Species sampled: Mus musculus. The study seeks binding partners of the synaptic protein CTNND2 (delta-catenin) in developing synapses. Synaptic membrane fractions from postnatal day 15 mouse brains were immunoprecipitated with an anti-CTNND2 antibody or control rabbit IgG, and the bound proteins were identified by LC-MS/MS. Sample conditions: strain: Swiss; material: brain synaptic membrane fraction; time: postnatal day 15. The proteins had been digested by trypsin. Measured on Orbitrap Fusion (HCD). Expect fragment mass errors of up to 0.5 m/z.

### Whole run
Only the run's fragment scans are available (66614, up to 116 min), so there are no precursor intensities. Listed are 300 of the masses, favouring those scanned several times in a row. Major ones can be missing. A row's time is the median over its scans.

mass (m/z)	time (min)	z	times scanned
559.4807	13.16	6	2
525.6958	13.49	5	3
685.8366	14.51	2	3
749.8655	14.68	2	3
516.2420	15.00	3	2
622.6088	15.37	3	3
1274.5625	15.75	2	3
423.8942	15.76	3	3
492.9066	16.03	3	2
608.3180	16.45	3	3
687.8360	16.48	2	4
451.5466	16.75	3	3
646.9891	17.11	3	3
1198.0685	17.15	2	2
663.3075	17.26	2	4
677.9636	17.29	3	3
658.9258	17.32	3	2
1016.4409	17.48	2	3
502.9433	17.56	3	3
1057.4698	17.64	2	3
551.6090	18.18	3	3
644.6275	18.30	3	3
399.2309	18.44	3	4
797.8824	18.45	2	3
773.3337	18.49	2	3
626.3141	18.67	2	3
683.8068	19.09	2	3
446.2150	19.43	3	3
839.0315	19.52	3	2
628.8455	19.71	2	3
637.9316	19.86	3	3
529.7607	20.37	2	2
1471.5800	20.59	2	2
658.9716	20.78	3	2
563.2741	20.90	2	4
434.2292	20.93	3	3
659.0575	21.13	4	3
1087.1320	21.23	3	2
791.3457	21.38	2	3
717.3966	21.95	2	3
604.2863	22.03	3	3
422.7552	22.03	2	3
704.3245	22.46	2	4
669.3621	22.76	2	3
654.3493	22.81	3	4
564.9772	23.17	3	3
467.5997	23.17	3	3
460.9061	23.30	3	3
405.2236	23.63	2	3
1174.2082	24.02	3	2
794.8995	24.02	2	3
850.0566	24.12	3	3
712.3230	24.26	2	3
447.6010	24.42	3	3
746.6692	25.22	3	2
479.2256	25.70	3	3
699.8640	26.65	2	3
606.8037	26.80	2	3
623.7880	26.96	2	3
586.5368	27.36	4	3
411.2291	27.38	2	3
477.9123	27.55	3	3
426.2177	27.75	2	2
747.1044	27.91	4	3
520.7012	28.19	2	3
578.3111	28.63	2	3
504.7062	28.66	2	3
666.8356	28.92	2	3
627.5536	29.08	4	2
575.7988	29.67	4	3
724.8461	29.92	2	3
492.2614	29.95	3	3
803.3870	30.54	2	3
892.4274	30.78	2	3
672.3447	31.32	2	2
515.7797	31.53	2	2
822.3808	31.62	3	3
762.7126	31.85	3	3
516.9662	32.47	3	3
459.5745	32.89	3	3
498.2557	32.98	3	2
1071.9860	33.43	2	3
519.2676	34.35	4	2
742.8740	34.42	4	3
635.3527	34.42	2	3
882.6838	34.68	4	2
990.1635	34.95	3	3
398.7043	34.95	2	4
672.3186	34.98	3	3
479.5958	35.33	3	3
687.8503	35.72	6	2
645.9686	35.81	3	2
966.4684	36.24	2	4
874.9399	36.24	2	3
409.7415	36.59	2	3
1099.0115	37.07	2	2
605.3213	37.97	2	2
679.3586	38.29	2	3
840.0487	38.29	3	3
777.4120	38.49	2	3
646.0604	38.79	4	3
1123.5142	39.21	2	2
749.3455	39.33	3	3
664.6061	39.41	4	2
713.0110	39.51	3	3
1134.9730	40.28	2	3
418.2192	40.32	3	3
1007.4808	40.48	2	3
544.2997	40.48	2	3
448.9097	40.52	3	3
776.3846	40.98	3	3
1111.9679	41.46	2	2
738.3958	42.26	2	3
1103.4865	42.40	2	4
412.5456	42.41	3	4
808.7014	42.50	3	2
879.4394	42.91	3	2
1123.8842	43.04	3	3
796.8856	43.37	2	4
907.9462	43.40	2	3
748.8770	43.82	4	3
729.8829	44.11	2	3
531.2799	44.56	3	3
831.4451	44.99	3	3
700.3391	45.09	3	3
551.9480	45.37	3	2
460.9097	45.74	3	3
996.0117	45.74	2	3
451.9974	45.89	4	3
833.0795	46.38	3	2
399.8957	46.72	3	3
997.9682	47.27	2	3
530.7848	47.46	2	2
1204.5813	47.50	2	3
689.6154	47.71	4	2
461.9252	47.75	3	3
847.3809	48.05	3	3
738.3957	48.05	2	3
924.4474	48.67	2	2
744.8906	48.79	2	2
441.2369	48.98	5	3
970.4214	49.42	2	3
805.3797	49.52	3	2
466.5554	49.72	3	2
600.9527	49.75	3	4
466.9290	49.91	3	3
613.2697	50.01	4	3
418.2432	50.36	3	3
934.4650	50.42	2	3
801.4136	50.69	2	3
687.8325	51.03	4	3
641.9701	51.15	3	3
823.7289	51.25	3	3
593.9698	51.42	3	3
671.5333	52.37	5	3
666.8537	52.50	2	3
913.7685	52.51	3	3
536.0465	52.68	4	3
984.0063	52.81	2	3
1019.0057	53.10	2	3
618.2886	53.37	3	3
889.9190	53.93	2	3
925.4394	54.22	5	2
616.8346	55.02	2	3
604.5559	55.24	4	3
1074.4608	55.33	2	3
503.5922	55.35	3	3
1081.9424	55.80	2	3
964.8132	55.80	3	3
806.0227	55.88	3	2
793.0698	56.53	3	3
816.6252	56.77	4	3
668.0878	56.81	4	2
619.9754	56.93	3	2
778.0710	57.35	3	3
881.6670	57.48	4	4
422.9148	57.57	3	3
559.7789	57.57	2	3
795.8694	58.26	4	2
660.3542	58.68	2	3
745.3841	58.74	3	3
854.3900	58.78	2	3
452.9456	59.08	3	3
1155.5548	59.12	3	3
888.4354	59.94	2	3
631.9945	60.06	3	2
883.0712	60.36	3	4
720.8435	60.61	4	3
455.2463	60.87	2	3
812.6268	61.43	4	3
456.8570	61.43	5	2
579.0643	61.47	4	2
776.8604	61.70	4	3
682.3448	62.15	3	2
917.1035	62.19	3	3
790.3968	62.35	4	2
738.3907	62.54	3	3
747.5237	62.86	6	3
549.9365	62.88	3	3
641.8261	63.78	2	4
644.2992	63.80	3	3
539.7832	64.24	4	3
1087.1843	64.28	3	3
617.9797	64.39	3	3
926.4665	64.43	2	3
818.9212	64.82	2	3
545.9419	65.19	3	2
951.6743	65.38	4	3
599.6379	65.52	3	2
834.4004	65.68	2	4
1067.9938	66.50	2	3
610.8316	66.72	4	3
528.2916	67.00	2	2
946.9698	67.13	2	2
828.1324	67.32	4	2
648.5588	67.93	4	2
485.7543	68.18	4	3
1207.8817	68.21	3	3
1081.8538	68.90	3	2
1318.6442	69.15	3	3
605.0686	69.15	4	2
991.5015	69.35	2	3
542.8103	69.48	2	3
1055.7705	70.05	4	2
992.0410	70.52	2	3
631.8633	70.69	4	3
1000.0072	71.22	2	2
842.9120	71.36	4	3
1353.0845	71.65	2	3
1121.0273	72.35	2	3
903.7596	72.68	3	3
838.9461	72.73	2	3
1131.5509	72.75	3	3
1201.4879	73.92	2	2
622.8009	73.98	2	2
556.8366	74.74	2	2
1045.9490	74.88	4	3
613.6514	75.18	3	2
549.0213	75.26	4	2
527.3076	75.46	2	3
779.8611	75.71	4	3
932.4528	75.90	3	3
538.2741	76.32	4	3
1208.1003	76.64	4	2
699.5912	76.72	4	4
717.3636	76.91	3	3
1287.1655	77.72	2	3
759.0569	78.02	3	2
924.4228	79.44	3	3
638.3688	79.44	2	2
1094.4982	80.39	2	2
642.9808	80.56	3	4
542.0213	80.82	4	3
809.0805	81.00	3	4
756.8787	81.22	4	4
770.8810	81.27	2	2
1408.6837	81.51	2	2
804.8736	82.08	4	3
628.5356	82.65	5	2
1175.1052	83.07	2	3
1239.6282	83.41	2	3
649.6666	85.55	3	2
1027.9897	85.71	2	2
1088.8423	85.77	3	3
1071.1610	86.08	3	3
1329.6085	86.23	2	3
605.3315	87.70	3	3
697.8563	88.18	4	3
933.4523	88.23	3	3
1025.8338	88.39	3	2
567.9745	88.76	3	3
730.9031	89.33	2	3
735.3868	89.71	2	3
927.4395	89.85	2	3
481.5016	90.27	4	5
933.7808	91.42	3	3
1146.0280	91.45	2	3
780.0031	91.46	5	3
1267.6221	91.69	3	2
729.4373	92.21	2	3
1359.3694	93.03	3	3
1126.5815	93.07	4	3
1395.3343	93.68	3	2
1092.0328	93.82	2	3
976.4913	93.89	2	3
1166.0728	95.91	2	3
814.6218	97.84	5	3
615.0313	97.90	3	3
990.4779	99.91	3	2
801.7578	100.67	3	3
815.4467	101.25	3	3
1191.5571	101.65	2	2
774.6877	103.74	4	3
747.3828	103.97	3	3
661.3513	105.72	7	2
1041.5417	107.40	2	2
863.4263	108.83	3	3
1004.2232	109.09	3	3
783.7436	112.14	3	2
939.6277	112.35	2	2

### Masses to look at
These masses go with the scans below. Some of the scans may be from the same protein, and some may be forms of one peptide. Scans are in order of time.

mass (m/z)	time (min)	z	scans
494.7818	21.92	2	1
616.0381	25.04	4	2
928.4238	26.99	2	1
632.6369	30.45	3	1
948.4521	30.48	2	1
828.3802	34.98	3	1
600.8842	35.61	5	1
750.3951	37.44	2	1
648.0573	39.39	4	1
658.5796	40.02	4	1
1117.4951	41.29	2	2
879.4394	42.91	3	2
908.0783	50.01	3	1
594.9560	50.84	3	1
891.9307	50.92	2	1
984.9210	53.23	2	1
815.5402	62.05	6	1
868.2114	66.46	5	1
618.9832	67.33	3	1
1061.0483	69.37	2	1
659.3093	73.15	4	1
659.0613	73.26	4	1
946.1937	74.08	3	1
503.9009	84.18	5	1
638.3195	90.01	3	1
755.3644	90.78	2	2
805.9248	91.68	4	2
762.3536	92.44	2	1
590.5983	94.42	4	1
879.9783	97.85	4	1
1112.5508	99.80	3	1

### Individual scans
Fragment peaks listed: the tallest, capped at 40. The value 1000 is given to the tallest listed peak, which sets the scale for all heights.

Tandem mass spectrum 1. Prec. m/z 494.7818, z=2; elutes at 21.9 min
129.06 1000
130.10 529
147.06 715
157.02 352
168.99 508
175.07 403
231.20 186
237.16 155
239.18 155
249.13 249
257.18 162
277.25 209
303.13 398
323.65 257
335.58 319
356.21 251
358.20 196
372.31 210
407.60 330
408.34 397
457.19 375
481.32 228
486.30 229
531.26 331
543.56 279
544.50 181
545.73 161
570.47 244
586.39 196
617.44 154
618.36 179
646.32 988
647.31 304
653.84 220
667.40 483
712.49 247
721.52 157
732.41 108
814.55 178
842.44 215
Peaks accounted for:
129.06: y1-18
147.06: y1 or a2
157.02: b2-18
175.07: b2
303.13: y2
407.60: y7(2+)
457.19: y4
570.47: y5
667.40: y6
814.55: y7
842.44: b8
First choice: SSFPLPGRK
Confidence: 0.99
Protein: NF-kappa-B inhibitor-interacting Ras-like protein 1 (Nkiras1, Q8CEC5)

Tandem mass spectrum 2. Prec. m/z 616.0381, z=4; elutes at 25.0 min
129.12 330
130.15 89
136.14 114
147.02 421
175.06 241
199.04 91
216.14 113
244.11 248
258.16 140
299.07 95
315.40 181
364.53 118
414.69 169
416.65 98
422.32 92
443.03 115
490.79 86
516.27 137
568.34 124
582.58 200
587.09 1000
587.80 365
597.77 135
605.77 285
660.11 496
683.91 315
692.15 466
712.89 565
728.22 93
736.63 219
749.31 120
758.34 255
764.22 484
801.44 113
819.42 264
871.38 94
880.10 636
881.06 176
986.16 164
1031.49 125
Peaks accounted for:
129.12: y1-18
147.02: y1
175.06: b2
244.11: y2
258.16: b3-18
422.32: y8(2+)
587.09: y16(3+)
587.80: y11(2+)
871.38: y16-17(2+) or y16-18(2+)
880.10: y16(2+)
986.16: y18(2+)
First choice: SSTSQPDPRTETSEDDLGDKAPK
Confidence: 0.90
Protein: Receptor expression-enhancing protein 2 (Reep2, Q8VCD6)

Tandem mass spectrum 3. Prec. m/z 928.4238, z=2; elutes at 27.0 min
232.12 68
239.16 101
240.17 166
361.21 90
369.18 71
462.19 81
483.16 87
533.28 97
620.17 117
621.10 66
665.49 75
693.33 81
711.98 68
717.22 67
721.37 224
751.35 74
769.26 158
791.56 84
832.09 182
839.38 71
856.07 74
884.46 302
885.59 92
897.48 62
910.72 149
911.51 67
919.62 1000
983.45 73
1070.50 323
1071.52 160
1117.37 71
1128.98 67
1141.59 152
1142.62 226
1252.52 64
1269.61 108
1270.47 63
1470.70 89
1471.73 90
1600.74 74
Peaks accounted for:
232.12: y2
239.16: b2-18
240.17: b2-17
361.21: y3
369.18: b3-17
462.19: y4
483.16: b5-17
533.28: y5
620.17: y6
721.37: y7
769.26: b8-17
791.56: y16-18(2+)
884.46: y8
885.59: y8 iso1
919.62: precursor-18(2+)
983.45: y9
1070.50: y10
1071.52: y10 iso1
1117.37: b11-18
1141.59: y11
1252.52: y12-17
1269.61: y12
1270.47: y12 iso1
1470.70: y15
1471.73: y15 iso1
First choice: QQEGGSQASVYTSATEGR
Confidence: 0.99
Protein: Activating molecule in BECN1-regulated autophagy protein 1 (Ambra1, A2AH22)

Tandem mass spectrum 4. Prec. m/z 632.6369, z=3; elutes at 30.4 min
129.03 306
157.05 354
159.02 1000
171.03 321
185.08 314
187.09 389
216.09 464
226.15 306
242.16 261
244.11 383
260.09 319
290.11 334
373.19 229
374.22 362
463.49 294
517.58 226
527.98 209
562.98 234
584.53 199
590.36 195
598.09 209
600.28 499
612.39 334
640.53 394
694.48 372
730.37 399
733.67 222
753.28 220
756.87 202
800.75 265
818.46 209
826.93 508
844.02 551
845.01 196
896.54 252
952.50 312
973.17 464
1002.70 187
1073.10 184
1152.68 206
Peaks accounted for:
129.03: y1-18
216.09: a2
226.15: b2-18
244.11: b2
590.36: y5
612.39: y11(2+)
733.67: y13(2+)
753.28: y6
826.93: y15(2+)
952.50: y8
1152.68: y10
First choice: NEGENEASLAQYKESVK
Confidence: 0.90
Protein: Small ribosomal subunit protein mS35 (Mrps35, Q8BJZ4)

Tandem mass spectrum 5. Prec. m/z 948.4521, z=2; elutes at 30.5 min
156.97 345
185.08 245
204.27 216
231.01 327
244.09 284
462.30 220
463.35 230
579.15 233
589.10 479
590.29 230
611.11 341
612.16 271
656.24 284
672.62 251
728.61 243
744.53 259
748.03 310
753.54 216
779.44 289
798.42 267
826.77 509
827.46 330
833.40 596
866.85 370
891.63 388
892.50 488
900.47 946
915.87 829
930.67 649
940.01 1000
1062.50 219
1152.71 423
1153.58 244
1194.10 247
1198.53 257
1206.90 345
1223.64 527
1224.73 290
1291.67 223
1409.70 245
Same neutral mass as scan 4, in a different charge state and at about the same time. The peaks in common include scan 4's b2, y6, y10 and y15(2+).
Peaks accounted for:
244.09: b2
462.30: y4
656.24: b6-17
744.53: b7
753.54: y6
798.42: y14(2+)
826.77: y15(2+)
891.63: y16(2+)
1152.71: y10
1153.58: y10 iso1
1223.64: y11
1224.73: y11 iso1
First choice: NEGENEASLAQYKESVK
Confidence: 0.99
Protein: Small ribosomal subunit protein mS35 (Mrps35, Q8BJZ4)

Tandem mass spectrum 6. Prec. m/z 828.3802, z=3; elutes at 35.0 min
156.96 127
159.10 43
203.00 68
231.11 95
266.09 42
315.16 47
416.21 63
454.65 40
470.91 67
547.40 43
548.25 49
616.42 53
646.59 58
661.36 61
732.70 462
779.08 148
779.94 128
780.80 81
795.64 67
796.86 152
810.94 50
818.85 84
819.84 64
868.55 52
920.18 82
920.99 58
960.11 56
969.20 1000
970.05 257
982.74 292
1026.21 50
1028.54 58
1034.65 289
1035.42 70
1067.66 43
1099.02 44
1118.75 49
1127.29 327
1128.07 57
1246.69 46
Peaks accounted for:
156.96: y1-18
203.00: a2
231.11: b2
547.40: b5
732.70: y20(3+)
920.18: y17(2+)
960.11: y18-18(2+)
969.20: y18(2+)
1034.65: y19(2+)
1067.66: y10
1127.29: y21(2+)
First choice: TEGQMPSSSRLELSSSASSQEER
Confidence: 0.90
Protein: Activating molecule in BECN1-regulated autophagy protein 1 (Ambra1, A2AH22)

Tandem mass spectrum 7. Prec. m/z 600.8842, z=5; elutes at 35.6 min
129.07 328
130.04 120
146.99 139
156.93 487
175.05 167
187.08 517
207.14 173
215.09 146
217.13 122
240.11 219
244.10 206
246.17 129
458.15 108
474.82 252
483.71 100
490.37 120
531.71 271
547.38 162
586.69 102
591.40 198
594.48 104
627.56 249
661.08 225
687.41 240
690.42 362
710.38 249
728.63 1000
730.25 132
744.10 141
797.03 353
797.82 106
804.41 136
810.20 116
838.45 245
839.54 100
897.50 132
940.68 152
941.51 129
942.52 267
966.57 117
Peaks accounted for:
129.07: b2
146.99: y1
187.08: b4(2+)
244.10: b3
942.52: y9-17
966.57: b9
First choice: GADEEPYFGSLSSFVCQHSIMALALPCK
Confidence: 0.50
Protein: Tensin-4 (Tns4, Q8BZ33), if the peptide is right

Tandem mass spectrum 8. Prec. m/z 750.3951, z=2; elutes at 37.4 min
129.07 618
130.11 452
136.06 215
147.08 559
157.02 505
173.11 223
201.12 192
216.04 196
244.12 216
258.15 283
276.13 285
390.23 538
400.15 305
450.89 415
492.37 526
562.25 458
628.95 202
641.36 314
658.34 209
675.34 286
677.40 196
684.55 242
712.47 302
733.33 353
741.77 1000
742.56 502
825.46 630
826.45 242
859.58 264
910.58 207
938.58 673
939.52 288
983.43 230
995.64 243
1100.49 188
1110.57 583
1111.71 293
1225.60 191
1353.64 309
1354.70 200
Peaks accounted for:
129.07: y1-18
147.08: y1
216.04: a2
244.12: b2
258.15: y2-18
276.13: y2
390.23: y3
400.15: b3
562.25: y5
628.95: y11(2+)
641.36: b5
658.34: y6-17
675.34: y6
677.40: b12(2+)
684.55: y12-18(2+)
712.47: b6
741.77: precursor-18(2+)
825.46: b7
826.45: b7 iso1
859.58: y8
910.58: a8
938.58: b8
939.52: b8 iso1
995.64: b9
1100.49: y10
1110.57: b10
1111.71: b10 iso1
1353.64: b12
1354.70: b12 iso1
First choice: NERLQALLGDNEK
Confidence: 0.99
Protein: Phosphatidylinositol 3-kinase catalytic subunit type 3 (Pik3c3, Q6PF93)

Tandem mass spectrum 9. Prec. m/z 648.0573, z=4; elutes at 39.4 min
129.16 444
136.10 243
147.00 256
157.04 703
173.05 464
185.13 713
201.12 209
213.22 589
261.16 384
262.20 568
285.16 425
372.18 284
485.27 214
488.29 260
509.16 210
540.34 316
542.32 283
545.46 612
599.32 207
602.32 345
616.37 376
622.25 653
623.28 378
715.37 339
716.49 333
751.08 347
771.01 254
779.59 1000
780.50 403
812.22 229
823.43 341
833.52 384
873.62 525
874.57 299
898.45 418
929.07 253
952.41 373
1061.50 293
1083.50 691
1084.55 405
Peaks accounted for:
129.16: y1-18
136.10: imm. Y
147.00: y1
285.16: y2-18
485.27: b4
545.46: b10(2+)
599.32: b5-17
616.37: b5
715.37: b6
751.08: y12(2+)
779.59: y13(2+)
873.62: y15(2+)
929.07: y16-18(2+)
1061.50: b19-18(2+) or a10
First choice: LNKEMVEGMGGTQSEQYQEFRK
Confidence: 0.90
Protein: Phosphatidylinositol 3-kinase catalytic subunit type 3 (Pik3c3, Q6PF93)

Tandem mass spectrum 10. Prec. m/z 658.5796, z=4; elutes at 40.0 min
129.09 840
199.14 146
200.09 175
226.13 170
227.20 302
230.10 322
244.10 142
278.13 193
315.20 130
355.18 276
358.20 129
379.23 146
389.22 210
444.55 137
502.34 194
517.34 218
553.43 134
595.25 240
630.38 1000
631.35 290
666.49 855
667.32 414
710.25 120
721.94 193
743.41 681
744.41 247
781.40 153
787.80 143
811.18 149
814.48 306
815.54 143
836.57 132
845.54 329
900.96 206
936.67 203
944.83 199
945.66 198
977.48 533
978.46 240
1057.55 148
Peaks accounted for:
226.13: b2
278.13: y2
379.23: y3
389.22: b3
444.55: y12(3+)
517.34: b4
553.43: y10(2+)
595.25: y5
630.38: b5
631.35: b5 iso1
666.49: y12(2+)
710.25: y6
721.94: y13-18(2+)
743.41: b6
744.41: b6 iso1
781.40: y7
787.80: y14(2+)
814.48: b7
815.54: b7 iso1
836.57: y15-18(2+)
845.54: y15(2+)
944.83: y17(2+)
977.48: y9
978.46: y9 iso1
1057.55: b9
First choice: KPYQLIAQDNEPEKPVADSETKM
Confidence: 0.99
Protein: Excitatory amino acid transporter 1 (Slc1a3, P56564)

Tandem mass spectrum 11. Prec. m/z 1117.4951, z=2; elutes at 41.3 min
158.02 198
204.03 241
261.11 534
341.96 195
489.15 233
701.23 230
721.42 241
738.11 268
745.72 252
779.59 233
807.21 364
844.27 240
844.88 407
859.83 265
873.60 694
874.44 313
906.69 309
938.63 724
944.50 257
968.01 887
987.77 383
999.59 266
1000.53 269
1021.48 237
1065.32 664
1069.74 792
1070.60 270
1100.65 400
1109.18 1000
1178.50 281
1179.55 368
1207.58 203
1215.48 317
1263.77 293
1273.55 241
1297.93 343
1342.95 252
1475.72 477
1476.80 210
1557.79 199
Compared with scan 9, the neutral mass is about 355.22 Da lighter. Recurring here: scan 9's y13(2+) and y15(2+). Shifted by that mass: scan 9's b5 to 261.11 (b2 here).
Peaks accounted for:
261.11: b2
341.96: b3-18
489.15: b4
779.59: y13(2+)
844.88: y14(2+)
873.60: y15(2+)
987.77: y17(2+)
1557.79: y13
First choice: EMVEGMGGTQSEQYQEFRK
Confidence: 0.90
Protein: Phosphatidylinositol 3-kinase catalytic subunit type 3 (Pik3c3, Q6PF93)

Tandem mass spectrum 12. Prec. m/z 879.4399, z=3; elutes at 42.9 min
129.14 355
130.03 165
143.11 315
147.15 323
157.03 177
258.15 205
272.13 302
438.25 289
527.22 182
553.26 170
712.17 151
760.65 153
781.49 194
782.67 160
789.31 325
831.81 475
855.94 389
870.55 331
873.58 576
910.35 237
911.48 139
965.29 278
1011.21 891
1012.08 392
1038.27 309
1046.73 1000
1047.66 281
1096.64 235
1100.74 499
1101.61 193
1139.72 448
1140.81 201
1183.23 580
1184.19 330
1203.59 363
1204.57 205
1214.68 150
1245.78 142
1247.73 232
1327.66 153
Peaks accounted for:
129.14: y1-18
143.11: b2
147.15: y1
258.15: y2-17
272.13: b3
438.25: y3
527.22: b6-18
553.26: y4
712.17: y12(2+) or b14-18(2+)
781.49: y6
789.31: y21(3+)
855.94: y23(3+)
873.58: precursor-18(3+)
910.35: y7
911.48: y7 iso1
1011.21: y17(2+)
1046.73: y18(2+)
1139.72: y20(2+)
1183.23: y21(2+)
1214.68: b12
1245.78: b23(2+)
1247.73: y22(2+)
1327.66: b13
First choice: AAESSVAPSREELLGTKEVEDYQK
Confidence: 0.99
Protein: Small ribosomal subunit protein mS35 (Mrps35, Q8BJZ4)

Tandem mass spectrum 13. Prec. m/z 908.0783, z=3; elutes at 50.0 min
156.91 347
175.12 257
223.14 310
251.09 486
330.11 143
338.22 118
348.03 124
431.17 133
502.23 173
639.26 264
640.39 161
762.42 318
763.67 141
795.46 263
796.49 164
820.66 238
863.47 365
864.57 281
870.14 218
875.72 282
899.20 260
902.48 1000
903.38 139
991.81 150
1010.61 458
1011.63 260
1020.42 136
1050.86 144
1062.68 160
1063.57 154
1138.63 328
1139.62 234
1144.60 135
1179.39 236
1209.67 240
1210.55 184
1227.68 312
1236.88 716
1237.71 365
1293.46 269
Peaks accounted for:
175.12: y1
223.14: a2
251.09: b2
330.11: b3-18
348.03: b3
762.42: y7
863.47: y8
899.20: b8
902.48: precursor-18(3+)
1050.86: b21-18(2+)
1227.68: y24-18(2+)
1236.88: y24(2+)
1293.46: y25(2+)
First choice: HLD[Dehydrated]ACETM[Oxidation]GNATAICSDKTGTLTTNR
Confidence: 0.20
Competing matches: HLDACETM[Oxidation]GNATAICSD[Dehydrated]KTGTLTTNR (prob. 0.05)
The fragments leave the site open.
Protein: Plasma membrane calcium-transporting ATPase 2 (Atp2b2, Q9R0K7), if the peptide is right

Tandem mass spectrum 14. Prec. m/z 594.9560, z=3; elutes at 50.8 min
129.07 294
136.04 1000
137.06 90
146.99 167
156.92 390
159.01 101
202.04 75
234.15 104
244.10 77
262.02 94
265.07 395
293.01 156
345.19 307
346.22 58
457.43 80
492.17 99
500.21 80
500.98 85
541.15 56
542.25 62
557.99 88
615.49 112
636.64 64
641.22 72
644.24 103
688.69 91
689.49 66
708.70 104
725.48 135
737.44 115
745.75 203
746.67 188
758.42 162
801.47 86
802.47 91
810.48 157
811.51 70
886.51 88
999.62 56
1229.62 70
Peaks accounted for:
129.07: y1-18
136.04: imm. Y
146.99: y1
265.07: a2
293.01: b2
345.19: y3
500.21: y9(2+)
557.99: y10(2+)
615.49: y11(2+)
641.22: a5
644.24: y6
688.69: y12(2+)
745.75: y13(2+)
758.42: y7
801.47: y14-18(2+)
886.51: y8
999.62: y9
1229.62: y11
First choice: YENFDDIKNGLEPTK
Confidence: 0.99
Protein: Phosphatidylinositol 3-kinase catalytic subunit type 3 (Pik3c3, Q6PF93)

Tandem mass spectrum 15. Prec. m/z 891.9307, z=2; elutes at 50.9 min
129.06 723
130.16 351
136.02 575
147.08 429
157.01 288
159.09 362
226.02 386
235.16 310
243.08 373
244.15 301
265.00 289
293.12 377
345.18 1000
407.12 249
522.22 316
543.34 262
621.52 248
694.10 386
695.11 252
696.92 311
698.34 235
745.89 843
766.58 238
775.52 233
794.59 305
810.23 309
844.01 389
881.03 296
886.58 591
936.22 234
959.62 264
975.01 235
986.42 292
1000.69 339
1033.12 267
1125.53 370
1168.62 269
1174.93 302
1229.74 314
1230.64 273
The same neutral mass as scan 14, in a different charge state and at about the same time. Recurring here: that scan's b2, y1, y3, y8, y11 and y13(2+).
Peaks accounted for:
129.06: y1-18
147.08: y1
265.00: a2
293.12: b2
345.18: y3
407.12: b3
745.89: y13(2+)
886.58: y8
1168.62: a10
1229.74: y11
1230.64: y11 iso1
First choice: YENFDDIKNGLEPTK
Confidence: 0.98
Protein: Phosphatidylinositol 3-kinase catalytic subunit type 3 (Pik3c3, Q6PF93)

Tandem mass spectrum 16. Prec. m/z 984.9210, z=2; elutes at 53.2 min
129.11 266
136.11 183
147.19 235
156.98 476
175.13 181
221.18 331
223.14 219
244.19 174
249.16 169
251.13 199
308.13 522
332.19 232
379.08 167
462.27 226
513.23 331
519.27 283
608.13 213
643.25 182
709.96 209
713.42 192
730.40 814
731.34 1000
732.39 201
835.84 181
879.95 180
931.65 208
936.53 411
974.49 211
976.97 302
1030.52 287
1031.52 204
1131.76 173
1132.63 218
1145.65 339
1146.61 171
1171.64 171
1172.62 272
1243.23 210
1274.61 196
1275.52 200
Peaks accounted for:
129.11: y1-18
136.11: imm. Y
147.19: y1
223.14: a2
251.13: b2
308.13: b3
379.08: b4
462.27: y3 or b5-18
519.27: y4
713.42: y6-18
731.34: y6
732.39: y6 iso1
974.49: y8
1031.52: y9
1145.65: y10
1146.61: y10 iso1
1274.61: y11
First choice: SYGATSQENGGWPN[Deamidated]GWEK
Confidence: 0.75
Competing matches: SYGATSQEN[Deamidated]GGWPNGWEK (prob. 0.20)
The fragments leave the site open.
Protein: Vesicular glutamate transporter 2 (Slc17a6, Q8BLE7)

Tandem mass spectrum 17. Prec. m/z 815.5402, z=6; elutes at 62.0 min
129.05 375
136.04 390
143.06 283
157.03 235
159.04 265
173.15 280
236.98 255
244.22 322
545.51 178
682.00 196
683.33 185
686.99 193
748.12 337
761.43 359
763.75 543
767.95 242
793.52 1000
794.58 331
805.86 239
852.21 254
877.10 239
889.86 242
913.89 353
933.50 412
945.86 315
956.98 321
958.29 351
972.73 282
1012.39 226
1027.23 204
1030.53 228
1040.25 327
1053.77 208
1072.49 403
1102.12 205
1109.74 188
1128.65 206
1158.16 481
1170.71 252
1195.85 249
Peaks accounted for: no ion series assigned
First choice: none found

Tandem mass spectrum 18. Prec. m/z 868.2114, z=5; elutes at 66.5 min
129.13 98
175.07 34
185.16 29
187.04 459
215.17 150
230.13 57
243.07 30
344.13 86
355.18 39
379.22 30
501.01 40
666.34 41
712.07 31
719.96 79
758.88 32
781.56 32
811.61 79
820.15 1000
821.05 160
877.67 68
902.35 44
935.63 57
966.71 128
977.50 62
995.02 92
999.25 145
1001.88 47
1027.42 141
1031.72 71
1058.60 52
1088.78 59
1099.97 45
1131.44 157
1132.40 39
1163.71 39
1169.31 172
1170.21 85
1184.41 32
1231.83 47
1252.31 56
Peaks accounted for:
187.04: a2
215.17: b2
344.13: b3
379.22: y3
666.34: y12(2+)
781.56: y7
977.50: y9
1131.44: y29(3+)
1169.31: y30(3+)
1252.31: y22(2+)
First choice: DVEMGNSVIEENEMKKPYQLIAQDNEPEKPVADSETKM picked at isotope +1
Confidence: 0.80
Competing matches: DVEMGNSVIEENEMKKPYQLIAQDN[Deamidated]EPEKPVADSETKM (prob. 0.05)
The extra dalton could be deamidation or an isotope peak.
Protein: Excitatory amino acid transporter 1 (Slc1a3, P56564)

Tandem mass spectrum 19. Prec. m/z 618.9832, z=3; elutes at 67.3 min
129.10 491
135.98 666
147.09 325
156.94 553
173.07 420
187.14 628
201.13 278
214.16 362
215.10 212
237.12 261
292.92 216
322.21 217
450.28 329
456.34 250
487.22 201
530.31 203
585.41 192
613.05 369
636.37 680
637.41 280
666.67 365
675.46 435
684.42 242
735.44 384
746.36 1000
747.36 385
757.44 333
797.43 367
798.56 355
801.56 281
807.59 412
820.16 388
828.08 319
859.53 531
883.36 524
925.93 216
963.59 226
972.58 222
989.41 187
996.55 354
Peaks accounted for:
135.98: imm. Y
214.16: a2
322.21: y2
450.28: y3
613.05: precursor-18(3+)
636.37: y4
637.41: y4 iso1
675.46: y10(2+)
735.44: y5
746.36: b6-18
747.36: b6-18 iso1
807.59: y12(2+)
963.59: y7
989.41: b8-18
First choice: QLTYEEQDLVWKFR
Confidence: 0.99
Protein: Phosphatidylinositol 3-kinase catalytic subunit type 3 (Pik3c3, Q6PF93)

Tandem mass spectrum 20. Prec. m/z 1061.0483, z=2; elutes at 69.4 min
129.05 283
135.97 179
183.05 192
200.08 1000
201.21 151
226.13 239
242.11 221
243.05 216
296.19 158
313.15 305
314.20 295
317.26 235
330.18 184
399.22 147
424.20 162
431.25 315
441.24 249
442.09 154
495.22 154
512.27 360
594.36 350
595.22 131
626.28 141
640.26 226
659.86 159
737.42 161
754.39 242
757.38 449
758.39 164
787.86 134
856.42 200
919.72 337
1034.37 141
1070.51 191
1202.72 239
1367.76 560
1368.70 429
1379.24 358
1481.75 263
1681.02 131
Peaks accounted for:
135.97: imm. Y
183.05: b2-17
200.08: b2
296.19: b3-17
313.15: b3
317.26: y3
424.20: b4-17
431.25: y4
441.24: b4
495.22: b5-17
512.27: b5
594.36: y5
595.22: y5 iso1
640.26: b6
737.42: b7-17
754.39: b7
757.38: y6
758.39: y6 iso1
856.42: y7
1070.51: y9
1367.76: y12
1368.70: y12 iso1
1481.75: y13
1681.02: y15
First choice: AQIQAQNPSIDVVYYNKGL
Confidence: 0.99
Protein: Sideroflexin-3 (Sfxn3, Q91V61)

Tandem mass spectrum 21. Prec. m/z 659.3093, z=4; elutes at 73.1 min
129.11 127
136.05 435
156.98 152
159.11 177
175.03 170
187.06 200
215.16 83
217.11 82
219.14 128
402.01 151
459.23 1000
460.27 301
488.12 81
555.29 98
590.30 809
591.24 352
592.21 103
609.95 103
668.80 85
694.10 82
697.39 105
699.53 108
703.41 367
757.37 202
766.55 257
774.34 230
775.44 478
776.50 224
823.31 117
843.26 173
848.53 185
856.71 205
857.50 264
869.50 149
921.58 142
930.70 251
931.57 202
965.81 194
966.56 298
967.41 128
Peaks accounted for:
136.05: imm. Y
156.98: y1-18
159.11: imm. W
175.03: y1
459.23: y4
460.27: y4 iso1
590.30: y5
591.24: y5 iso1
703.41: y6
757.37: y7-17
774.34: y7
775.44: b12(2+)
823.31: b6
848.53: b13-18(2+)
857.50: b13(2+)
921.58: y8
930.70: b14(2+)
966.56: b15(2+)
First choice: KETYDWYPN[Deamidated]HNTYFALMGNLR
Confidence: 0.40
Competing matches: KETYDWYPNHN[Deamidated]TYFALMGNLR (prob. 0.35); KETYDWYPNHNTYFALMGNLR picked at isotope +1 (prob. 0.20)
Protein: Small ribosomal subunit protein mS33 (Mrps33, Q9D2R8)

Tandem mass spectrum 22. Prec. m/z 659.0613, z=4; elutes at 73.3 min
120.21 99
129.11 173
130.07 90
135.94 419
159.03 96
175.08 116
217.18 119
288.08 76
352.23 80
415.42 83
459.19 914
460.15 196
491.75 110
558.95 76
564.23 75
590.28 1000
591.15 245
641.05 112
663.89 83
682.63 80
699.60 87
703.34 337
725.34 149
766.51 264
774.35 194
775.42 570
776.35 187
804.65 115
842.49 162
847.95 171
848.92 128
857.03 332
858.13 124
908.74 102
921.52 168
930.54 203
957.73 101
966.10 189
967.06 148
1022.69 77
Peaks accounted for:
135.94: imm. Y
159.03: imm. W
175.08: y1
288.08: y2
352.23: y6(2+)
459.19: y4
460.15: y4 iso1
590.28: y5
591.15: y5 iso1
703.34: y6
766.51: b12-18(2+)
774.35: y7
775.42: b12(2+)
847.95: b13-18(2+)
857.03: b13(2+)
921.52: y8 or b14-18(2+)
930.54: b14(2+)
966.10: b15(2+)
1022.69: b16(2+)
First choice: KETYDWYPNHNTYFALMGNLR
Confidence: 0.90
Protein: Small ribosomal subunit protein mS33 (Mrps33, Q9D2R8)

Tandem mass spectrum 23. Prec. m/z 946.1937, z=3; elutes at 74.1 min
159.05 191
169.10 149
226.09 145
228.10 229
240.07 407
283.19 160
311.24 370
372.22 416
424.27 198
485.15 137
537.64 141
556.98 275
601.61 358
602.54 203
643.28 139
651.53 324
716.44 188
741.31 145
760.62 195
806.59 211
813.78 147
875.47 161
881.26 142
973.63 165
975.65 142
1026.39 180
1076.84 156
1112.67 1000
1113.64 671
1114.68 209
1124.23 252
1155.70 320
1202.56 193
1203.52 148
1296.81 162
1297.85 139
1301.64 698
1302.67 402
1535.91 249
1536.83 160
Peaks accounted for:
228.10: b2
372.22: y3
485.15: y4
537.64: b11(2+)
556.98: y11(2+)
601.61: b12(2+)
643.28: y6 or b6-18
651.53: b13(2+)
760.62: b7
806.59: b17(2+)
973.63: b10
1112.67: y11
1113.64: y11 iso1
1202.56: b12
1203.52: b12 iso1
1296.81: y13
1297.85: y13 iso1
1301.64: b13
1302.67: b13 iso1
1535.91: y16
1536.83: y16 iso1
First choice: VQAQPHVAAATQVPAAALPSALTSALPQK
Confidence: 0.90
Protein: Myocardin-related transcription factor B (Mrtfb, P59759)

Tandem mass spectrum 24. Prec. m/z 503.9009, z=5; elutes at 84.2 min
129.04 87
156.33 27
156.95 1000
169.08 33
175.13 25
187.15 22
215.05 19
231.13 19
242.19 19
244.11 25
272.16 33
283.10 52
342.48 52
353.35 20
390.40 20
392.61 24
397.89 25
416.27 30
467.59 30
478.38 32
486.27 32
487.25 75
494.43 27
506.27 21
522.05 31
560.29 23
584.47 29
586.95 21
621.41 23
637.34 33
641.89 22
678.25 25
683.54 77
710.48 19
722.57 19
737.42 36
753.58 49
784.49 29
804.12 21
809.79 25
Peaks accounted for:
156.95: y1-18
169.08: b2-18
175.13: y1
187.15: b2
244.11: y4(2+)
283.10: b3-18
416.27: y3
487.25: y4
683.54: y6
753.58: y13(2+)
784.49: y7
First choice: EGNLELLKIPNFLHLTPVAIKR
Confidence: 0.90
Protein: Small ribosomal subunit protein mS35 (Mrps35, Q8BJZ4)

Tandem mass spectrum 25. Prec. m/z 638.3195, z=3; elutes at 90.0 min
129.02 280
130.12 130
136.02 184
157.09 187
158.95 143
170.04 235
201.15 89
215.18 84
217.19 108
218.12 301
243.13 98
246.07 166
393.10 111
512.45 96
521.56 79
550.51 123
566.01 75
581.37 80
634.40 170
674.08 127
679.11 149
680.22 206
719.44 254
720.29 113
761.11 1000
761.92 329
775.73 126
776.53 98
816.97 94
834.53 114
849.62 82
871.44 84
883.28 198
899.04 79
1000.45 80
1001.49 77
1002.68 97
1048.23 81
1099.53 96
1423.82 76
Peaks accounted for:
129.02: y1-18
218.12: a2
246.07: b2
393.10: b3
521.56: b9(2+)
550.51: y9(2+) or y4
680.22: y5-17
761.11: y13(2+)
834.53: y14(2+)
871.44: y7
1000.45: y8
1099.53: y9
1423.82: y12
First choice: NMFPPNLVEACFKQFK
Confidence: 0.90
Protein: Excitatory amino acid transporter 1 (Slc1a3, P56564) (or a close relative)

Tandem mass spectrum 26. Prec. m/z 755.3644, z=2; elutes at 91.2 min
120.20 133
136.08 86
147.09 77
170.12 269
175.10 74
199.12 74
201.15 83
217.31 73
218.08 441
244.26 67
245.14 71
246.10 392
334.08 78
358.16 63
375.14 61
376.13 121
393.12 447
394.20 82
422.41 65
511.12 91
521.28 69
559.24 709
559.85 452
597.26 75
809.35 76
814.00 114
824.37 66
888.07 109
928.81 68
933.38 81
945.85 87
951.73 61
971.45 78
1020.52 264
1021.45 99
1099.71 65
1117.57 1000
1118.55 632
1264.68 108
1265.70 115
Relative to scan 25, the neutral mass is about 403.22 Da lighter. Shared peaks include scan 25's b2 and b3. Shifted by that mass: that scan's y8 to 597.26 (y5 here), y12 to 1020.52 (y9 here).
Peaks accounted for:
120.20: imm. F
147.09: y1
218.08: a2
246.10: b2
375.14: b3-18
376.13: b3-17
393.12: b3
394.20: b3 iso1
511.12: y9(2+)
559.24: y10(2+) or a5
597.26: y5
809.35: y7
1020.52: y9
1021.45: y9 iso1
1117.57: y10
1118.55: y10 iso1
1264.68: y11
First choice: NMFPPNLVEACFK
Confidence: 0.99
Protein: Excitatory amino acid transporter 1 (Slc1a3, P56564) (or a close relative)

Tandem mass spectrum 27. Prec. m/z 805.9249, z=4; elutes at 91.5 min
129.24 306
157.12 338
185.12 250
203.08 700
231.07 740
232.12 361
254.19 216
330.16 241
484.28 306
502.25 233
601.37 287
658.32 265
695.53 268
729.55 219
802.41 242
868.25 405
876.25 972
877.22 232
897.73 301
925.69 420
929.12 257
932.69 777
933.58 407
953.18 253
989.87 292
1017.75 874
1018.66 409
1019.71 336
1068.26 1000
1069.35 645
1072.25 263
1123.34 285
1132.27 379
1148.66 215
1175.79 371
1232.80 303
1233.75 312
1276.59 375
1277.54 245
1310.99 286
Peaks accounted for:
129.24: y1-18
203.08: a2
231.07: b2
330.16: b3
484.28: b5-18
502.25: b5
601.37: b6
658.32: b7
695.53: y13(2+)
729.55: a8
802.41: y15(2+)
876.25: y16(2+)
932.69: y17(2+)
1017.75: y19(2+)
1068.26: y20(2+)
1123.34: y21-18(2+)
1132.27: y21(2+)
1148.66: y10
1175.79: y22(2+)
1232.80: y23(2+)
1276.59: y12
1277.54: y12 iso1
1310.99: y25(2+)
First choice: MVVTAVGVNSQTGIIFTLLGAGGEEEEKKDK
Confidence: 0.99
Protein: Plasma membrane calcium-transporting ATPase 2 (Atp2b2, Q9R0K7)

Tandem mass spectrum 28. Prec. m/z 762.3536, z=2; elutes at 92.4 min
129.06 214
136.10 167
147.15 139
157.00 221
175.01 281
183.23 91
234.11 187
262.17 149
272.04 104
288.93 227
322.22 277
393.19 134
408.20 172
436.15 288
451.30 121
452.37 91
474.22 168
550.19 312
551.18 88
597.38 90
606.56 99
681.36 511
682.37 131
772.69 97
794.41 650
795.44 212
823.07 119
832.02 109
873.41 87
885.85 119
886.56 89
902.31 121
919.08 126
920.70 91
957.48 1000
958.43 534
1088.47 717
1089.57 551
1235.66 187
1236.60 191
Peaks accounted for:
136.10: imm. Y
147.15: a2
157.00: b2-18
175.01: b2 or y1
272.04: b3-17
322.22: y2
408.20: a4
436.15: b4
451.30: y3
550.19: y4 or b5-17
681.36: y5
682.37: y5 iso1
794.41: y6
795.44: y6 iso1
957.48: y7
958.43: y7 iso1
1088.47: y8
1089.57: y8 iso1
1235.66: y9
First choice: SSNFMYLMVEFR
Confidence: 0.99
Protein: Phosphatidylinositol 3-kinase catalytic subunit type 3 (Pik3c3, Q6PF93)

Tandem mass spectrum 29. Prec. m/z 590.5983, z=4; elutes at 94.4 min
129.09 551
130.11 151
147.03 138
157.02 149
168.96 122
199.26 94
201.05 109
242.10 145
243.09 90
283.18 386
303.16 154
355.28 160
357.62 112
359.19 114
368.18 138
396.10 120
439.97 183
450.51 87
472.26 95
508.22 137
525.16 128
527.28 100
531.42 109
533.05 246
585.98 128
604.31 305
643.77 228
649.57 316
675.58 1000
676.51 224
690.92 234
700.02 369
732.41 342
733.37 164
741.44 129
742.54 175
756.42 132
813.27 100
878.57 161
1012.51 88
Peaks accounted for:
129.09: y1-18
147.03: y1
168.96: b2-18
242.10: y2-18
283.18: b3-18
396.10: b4-18
439.97: y8(2+)
525.16: b5-18 or y14-18(3+)
527.28: y5
649.57: y17(3+)
675.58: y12(2+)
732.41: y13(2+) or b13-18(2+)
741.44: y7 or b13(2+)
878.57: y8
First choice: EGNLELLKIPNFLHLTPVAIK
Confidence: 0.99
Protein: Small ribosomal subunit protein mS35 (Mrps35, Q8BJZ4)

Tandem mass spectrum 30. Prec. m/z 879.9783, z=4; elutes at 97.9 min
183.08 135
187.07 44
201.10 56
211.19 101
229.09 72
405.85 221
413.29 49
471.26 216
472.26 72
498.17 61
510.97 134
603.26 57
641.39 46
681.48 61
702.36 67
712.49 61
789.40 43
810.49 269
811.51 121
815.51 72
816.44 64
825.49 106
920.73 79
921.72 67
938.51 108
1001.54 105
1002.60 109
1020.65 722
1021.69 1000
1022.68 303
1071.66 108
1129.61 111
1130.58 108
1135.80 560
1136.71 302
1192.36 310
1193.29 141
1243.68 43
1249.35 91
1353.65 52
Peaks accounted for:
201.10: b3(2+)
229.09: y2-17
405.85: y7(2+)
413.29: b7(2+)
471.26: y4
472.26: y4 iso1
498.17: b9(2+)
510.97: y9(2+)
641.39: b5
681.48: b18(3+)
712.49: b6
810.49: y7
811.51: y7 iso1
825.49: b7
920.73: b16(2+)
938.51: b8
1002.60: y9-18
1020.65: y9
1021.69: b18(2+)
1135.80: b20(2+)
1192.36: b21(2+)
1353.65: b12
First choice: NERLQALLGDNEKMNLSDVELIPLPLEPQVK picked at isotope +1
Confidence: 0.90
Competing matches: NERLQALLGDNEKMN[Deamidated]LSDVELIPLPLEPQVK (prob. 0.05)
The extra dalton could be deamidation or an isotope peak.
Protein: Phosphatidylinositol 3-kinase catalytic subunit type 3 (Pik3c3, Q6PF93)

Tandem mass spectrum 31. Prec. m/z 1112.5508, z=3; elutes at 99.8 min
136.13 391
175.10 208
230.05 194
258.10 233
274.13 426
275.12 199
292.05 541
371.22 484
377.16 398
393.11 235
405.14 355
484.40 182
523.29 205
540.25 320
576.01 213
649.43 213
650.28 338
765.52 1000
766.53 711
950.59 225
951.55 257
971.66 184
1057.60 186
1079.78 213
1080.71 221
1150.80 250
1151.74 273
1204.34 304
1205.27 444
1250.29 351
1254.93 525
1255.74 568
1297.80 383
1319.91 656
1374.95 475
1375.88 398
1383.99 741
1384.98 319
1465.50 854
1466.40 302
Peaks accounted for:
136.13: imm. Y
175.10: y1
274.13: y2
292.05: b3
371.22: y3
377.16: a4
405.14: b4
484.40: y4
540.25: y10(2+) or a5
576.01: y11(2+)
649.43: y12(2+)
765.52: y7
950.59: y9
971.66: y26-18(3+)
1079.78: y10
1150.80: y11
1205.27: y22(2+)
1255.74: y23(2+)
1297.80: y12
1319.91: y24(2+)
1383.99: y25(2+)
1465.50: y26(2+)
First choice: FSGLYQETCSDLYVTCQVFAEGKPLALPVR picked at isotope +1
Confidence: 0.75
Competing matches: FSGLYQ[Deamidated]ETCSDLYVTCQVFAEGKPLALPVR (prob. 0.10)
The extra dalton could be deamidation or an isotope peak.
Protein: Phosphatidylinositol 3-kinase catalytic subunit type 3 (Pik3c3, Q6PF93)

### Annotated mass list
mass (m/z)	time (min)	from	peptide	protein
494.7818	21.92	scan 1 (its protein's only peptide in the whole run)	SSFPLPGRK	Nkiras1 (rests on one peptide)
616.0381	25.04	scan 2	SSTSQPDPRTETSEDDLGDKAPK	Reep2
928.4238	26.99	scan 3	QQEGGSQASVYTSATEGR	Ambra1
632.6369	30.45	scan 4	NEGENEASLAQYKESVK	Mrps35
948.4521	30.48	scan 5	NEGENEASLAQYKESVK	Mrps35
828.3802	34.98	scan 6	TEGQMPSSSRLELSSSASSQEER	Ambra1
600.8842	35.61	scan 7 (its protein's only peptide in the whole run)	GADEEPYFGSLSSFVCQHSIMALALPCK (only a guess)	Tns4, if the peptide is right (rests on one peptide)
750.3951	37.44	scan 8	NERLQALLGDNEK	Pik3c3
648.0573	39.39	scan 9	LNKEMVEGMGGTQSEQYQEFRK	Pik3c3
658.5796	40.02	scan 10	KPYQLIAQDNEPEKPVADSETKM	Slc1a3
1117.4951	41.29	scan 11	EMVEGMGGTQSEQYQEFRK	Pik3c3
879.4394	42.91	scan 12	AAESSVAPSREELLGTKEVEDYQK	Mrps35
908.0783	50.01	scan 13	HLD[Dehydrated]ACETM[Oxidation]GNATAICSDKTGTLTTNR (only a guess)	Atp2b2, if the peptide is right
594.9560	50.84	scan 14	YENFDDIKNGLEPTK	Pik3c3
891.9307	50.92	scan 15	YENFDDIKNGLEPTK	Pik3c3
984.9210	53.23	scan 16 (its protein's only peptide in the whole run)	SYGATSQENGGWPN[Deamidated]GWEK (site uncertain)	Slc17a6 (rests on one peptide)
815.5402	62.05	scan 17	unknown	-
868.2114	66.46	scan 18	DVEMGNSVIEENEMKKPYQLIAQDNEPEKPVADSETKM picked at isotope +1 (uncertain)	Slc1a3
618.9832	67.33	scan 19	QLTYEEQDLVWKFR	Pik3c3
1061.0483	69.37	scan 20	AQIQAQNPSIDVVYYNKGL	Sfxn3
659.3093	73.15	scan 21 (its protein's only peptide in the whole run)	KETYDWYPN[Deamidated]HNTYFALMGNLR (modification uncertain)	Mrps33 (rests on one peptide)
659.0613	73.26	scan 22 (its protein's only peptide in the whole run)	KETYDWYPNHNTYFALMGNLR	Mrps33 (rests on one peptide)
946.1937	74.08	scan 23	VQAQPHVAAATQVPAAALPSALTSALPQK	Mrtfb
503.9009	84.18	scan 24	EGNLELLKIPNFLHLTPVAIKR	Mrps35
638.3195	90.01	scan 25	NMFPPNLVEACFKQFK	Slc1a3 (or a close relative)
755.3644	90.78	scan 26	NMFPPNLVEACFK	Slc1a3 (or a close relative)
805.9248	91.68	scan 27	MVVTAVGVNSQTGIIFTLLGAGGEEEEKKDK	Atp2b2
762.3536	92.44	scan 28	SSNFMYLMVEFR	Pik3c3
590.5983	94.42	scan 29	EGNLELLKIPNFLHLTPVAIK	Mrps35
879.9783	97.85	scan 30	NERLQALLGDNEKMNLSDVELIPLPLEPQVK picked at isotope +1	Pik3c3
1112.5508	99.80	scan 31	FSGLYQETCSDLYVTCQVFAEGKPLALPVR picked at isotope +1 (uncertain)	Pik3c3

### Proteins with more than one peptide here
- Scans 3 and 6: 2 peptides of Activating molecule in BECN1-regulated autophagy protein 1 (Ambra1, A2AH22). These scans cover residues 454-471 and 623-645 of its 1300 residues.
- Scans 4, 5, 12, 24 and 29: 4 peptides of Small ribosomal subunit protein mS35 (Mrps35, Q8BJZ4). These scans cover residues 97-118, 268-291 and 298-314 of its 320 residues.
- Scans 8, 9, 11, 14, 15, 19, 28, 30 and 31: 8 peptides of Phosphatidylinositol 3-kinase catalytic subunit type 3 (Pik3c3, Q6PF93). These scans cover residues 46-75, 211-222, 307-320, 405-419, 570-600 and 779-800 of its 887 residues.
- Scans 10, 18, 25 and 26: 4 peptides of Excitatory amino acid transporter 1 (Slc1a3, P56564). These scans cover residues 176-191 and 506-543 of its 543 residues. 2 of the peptides could also come from a close relative.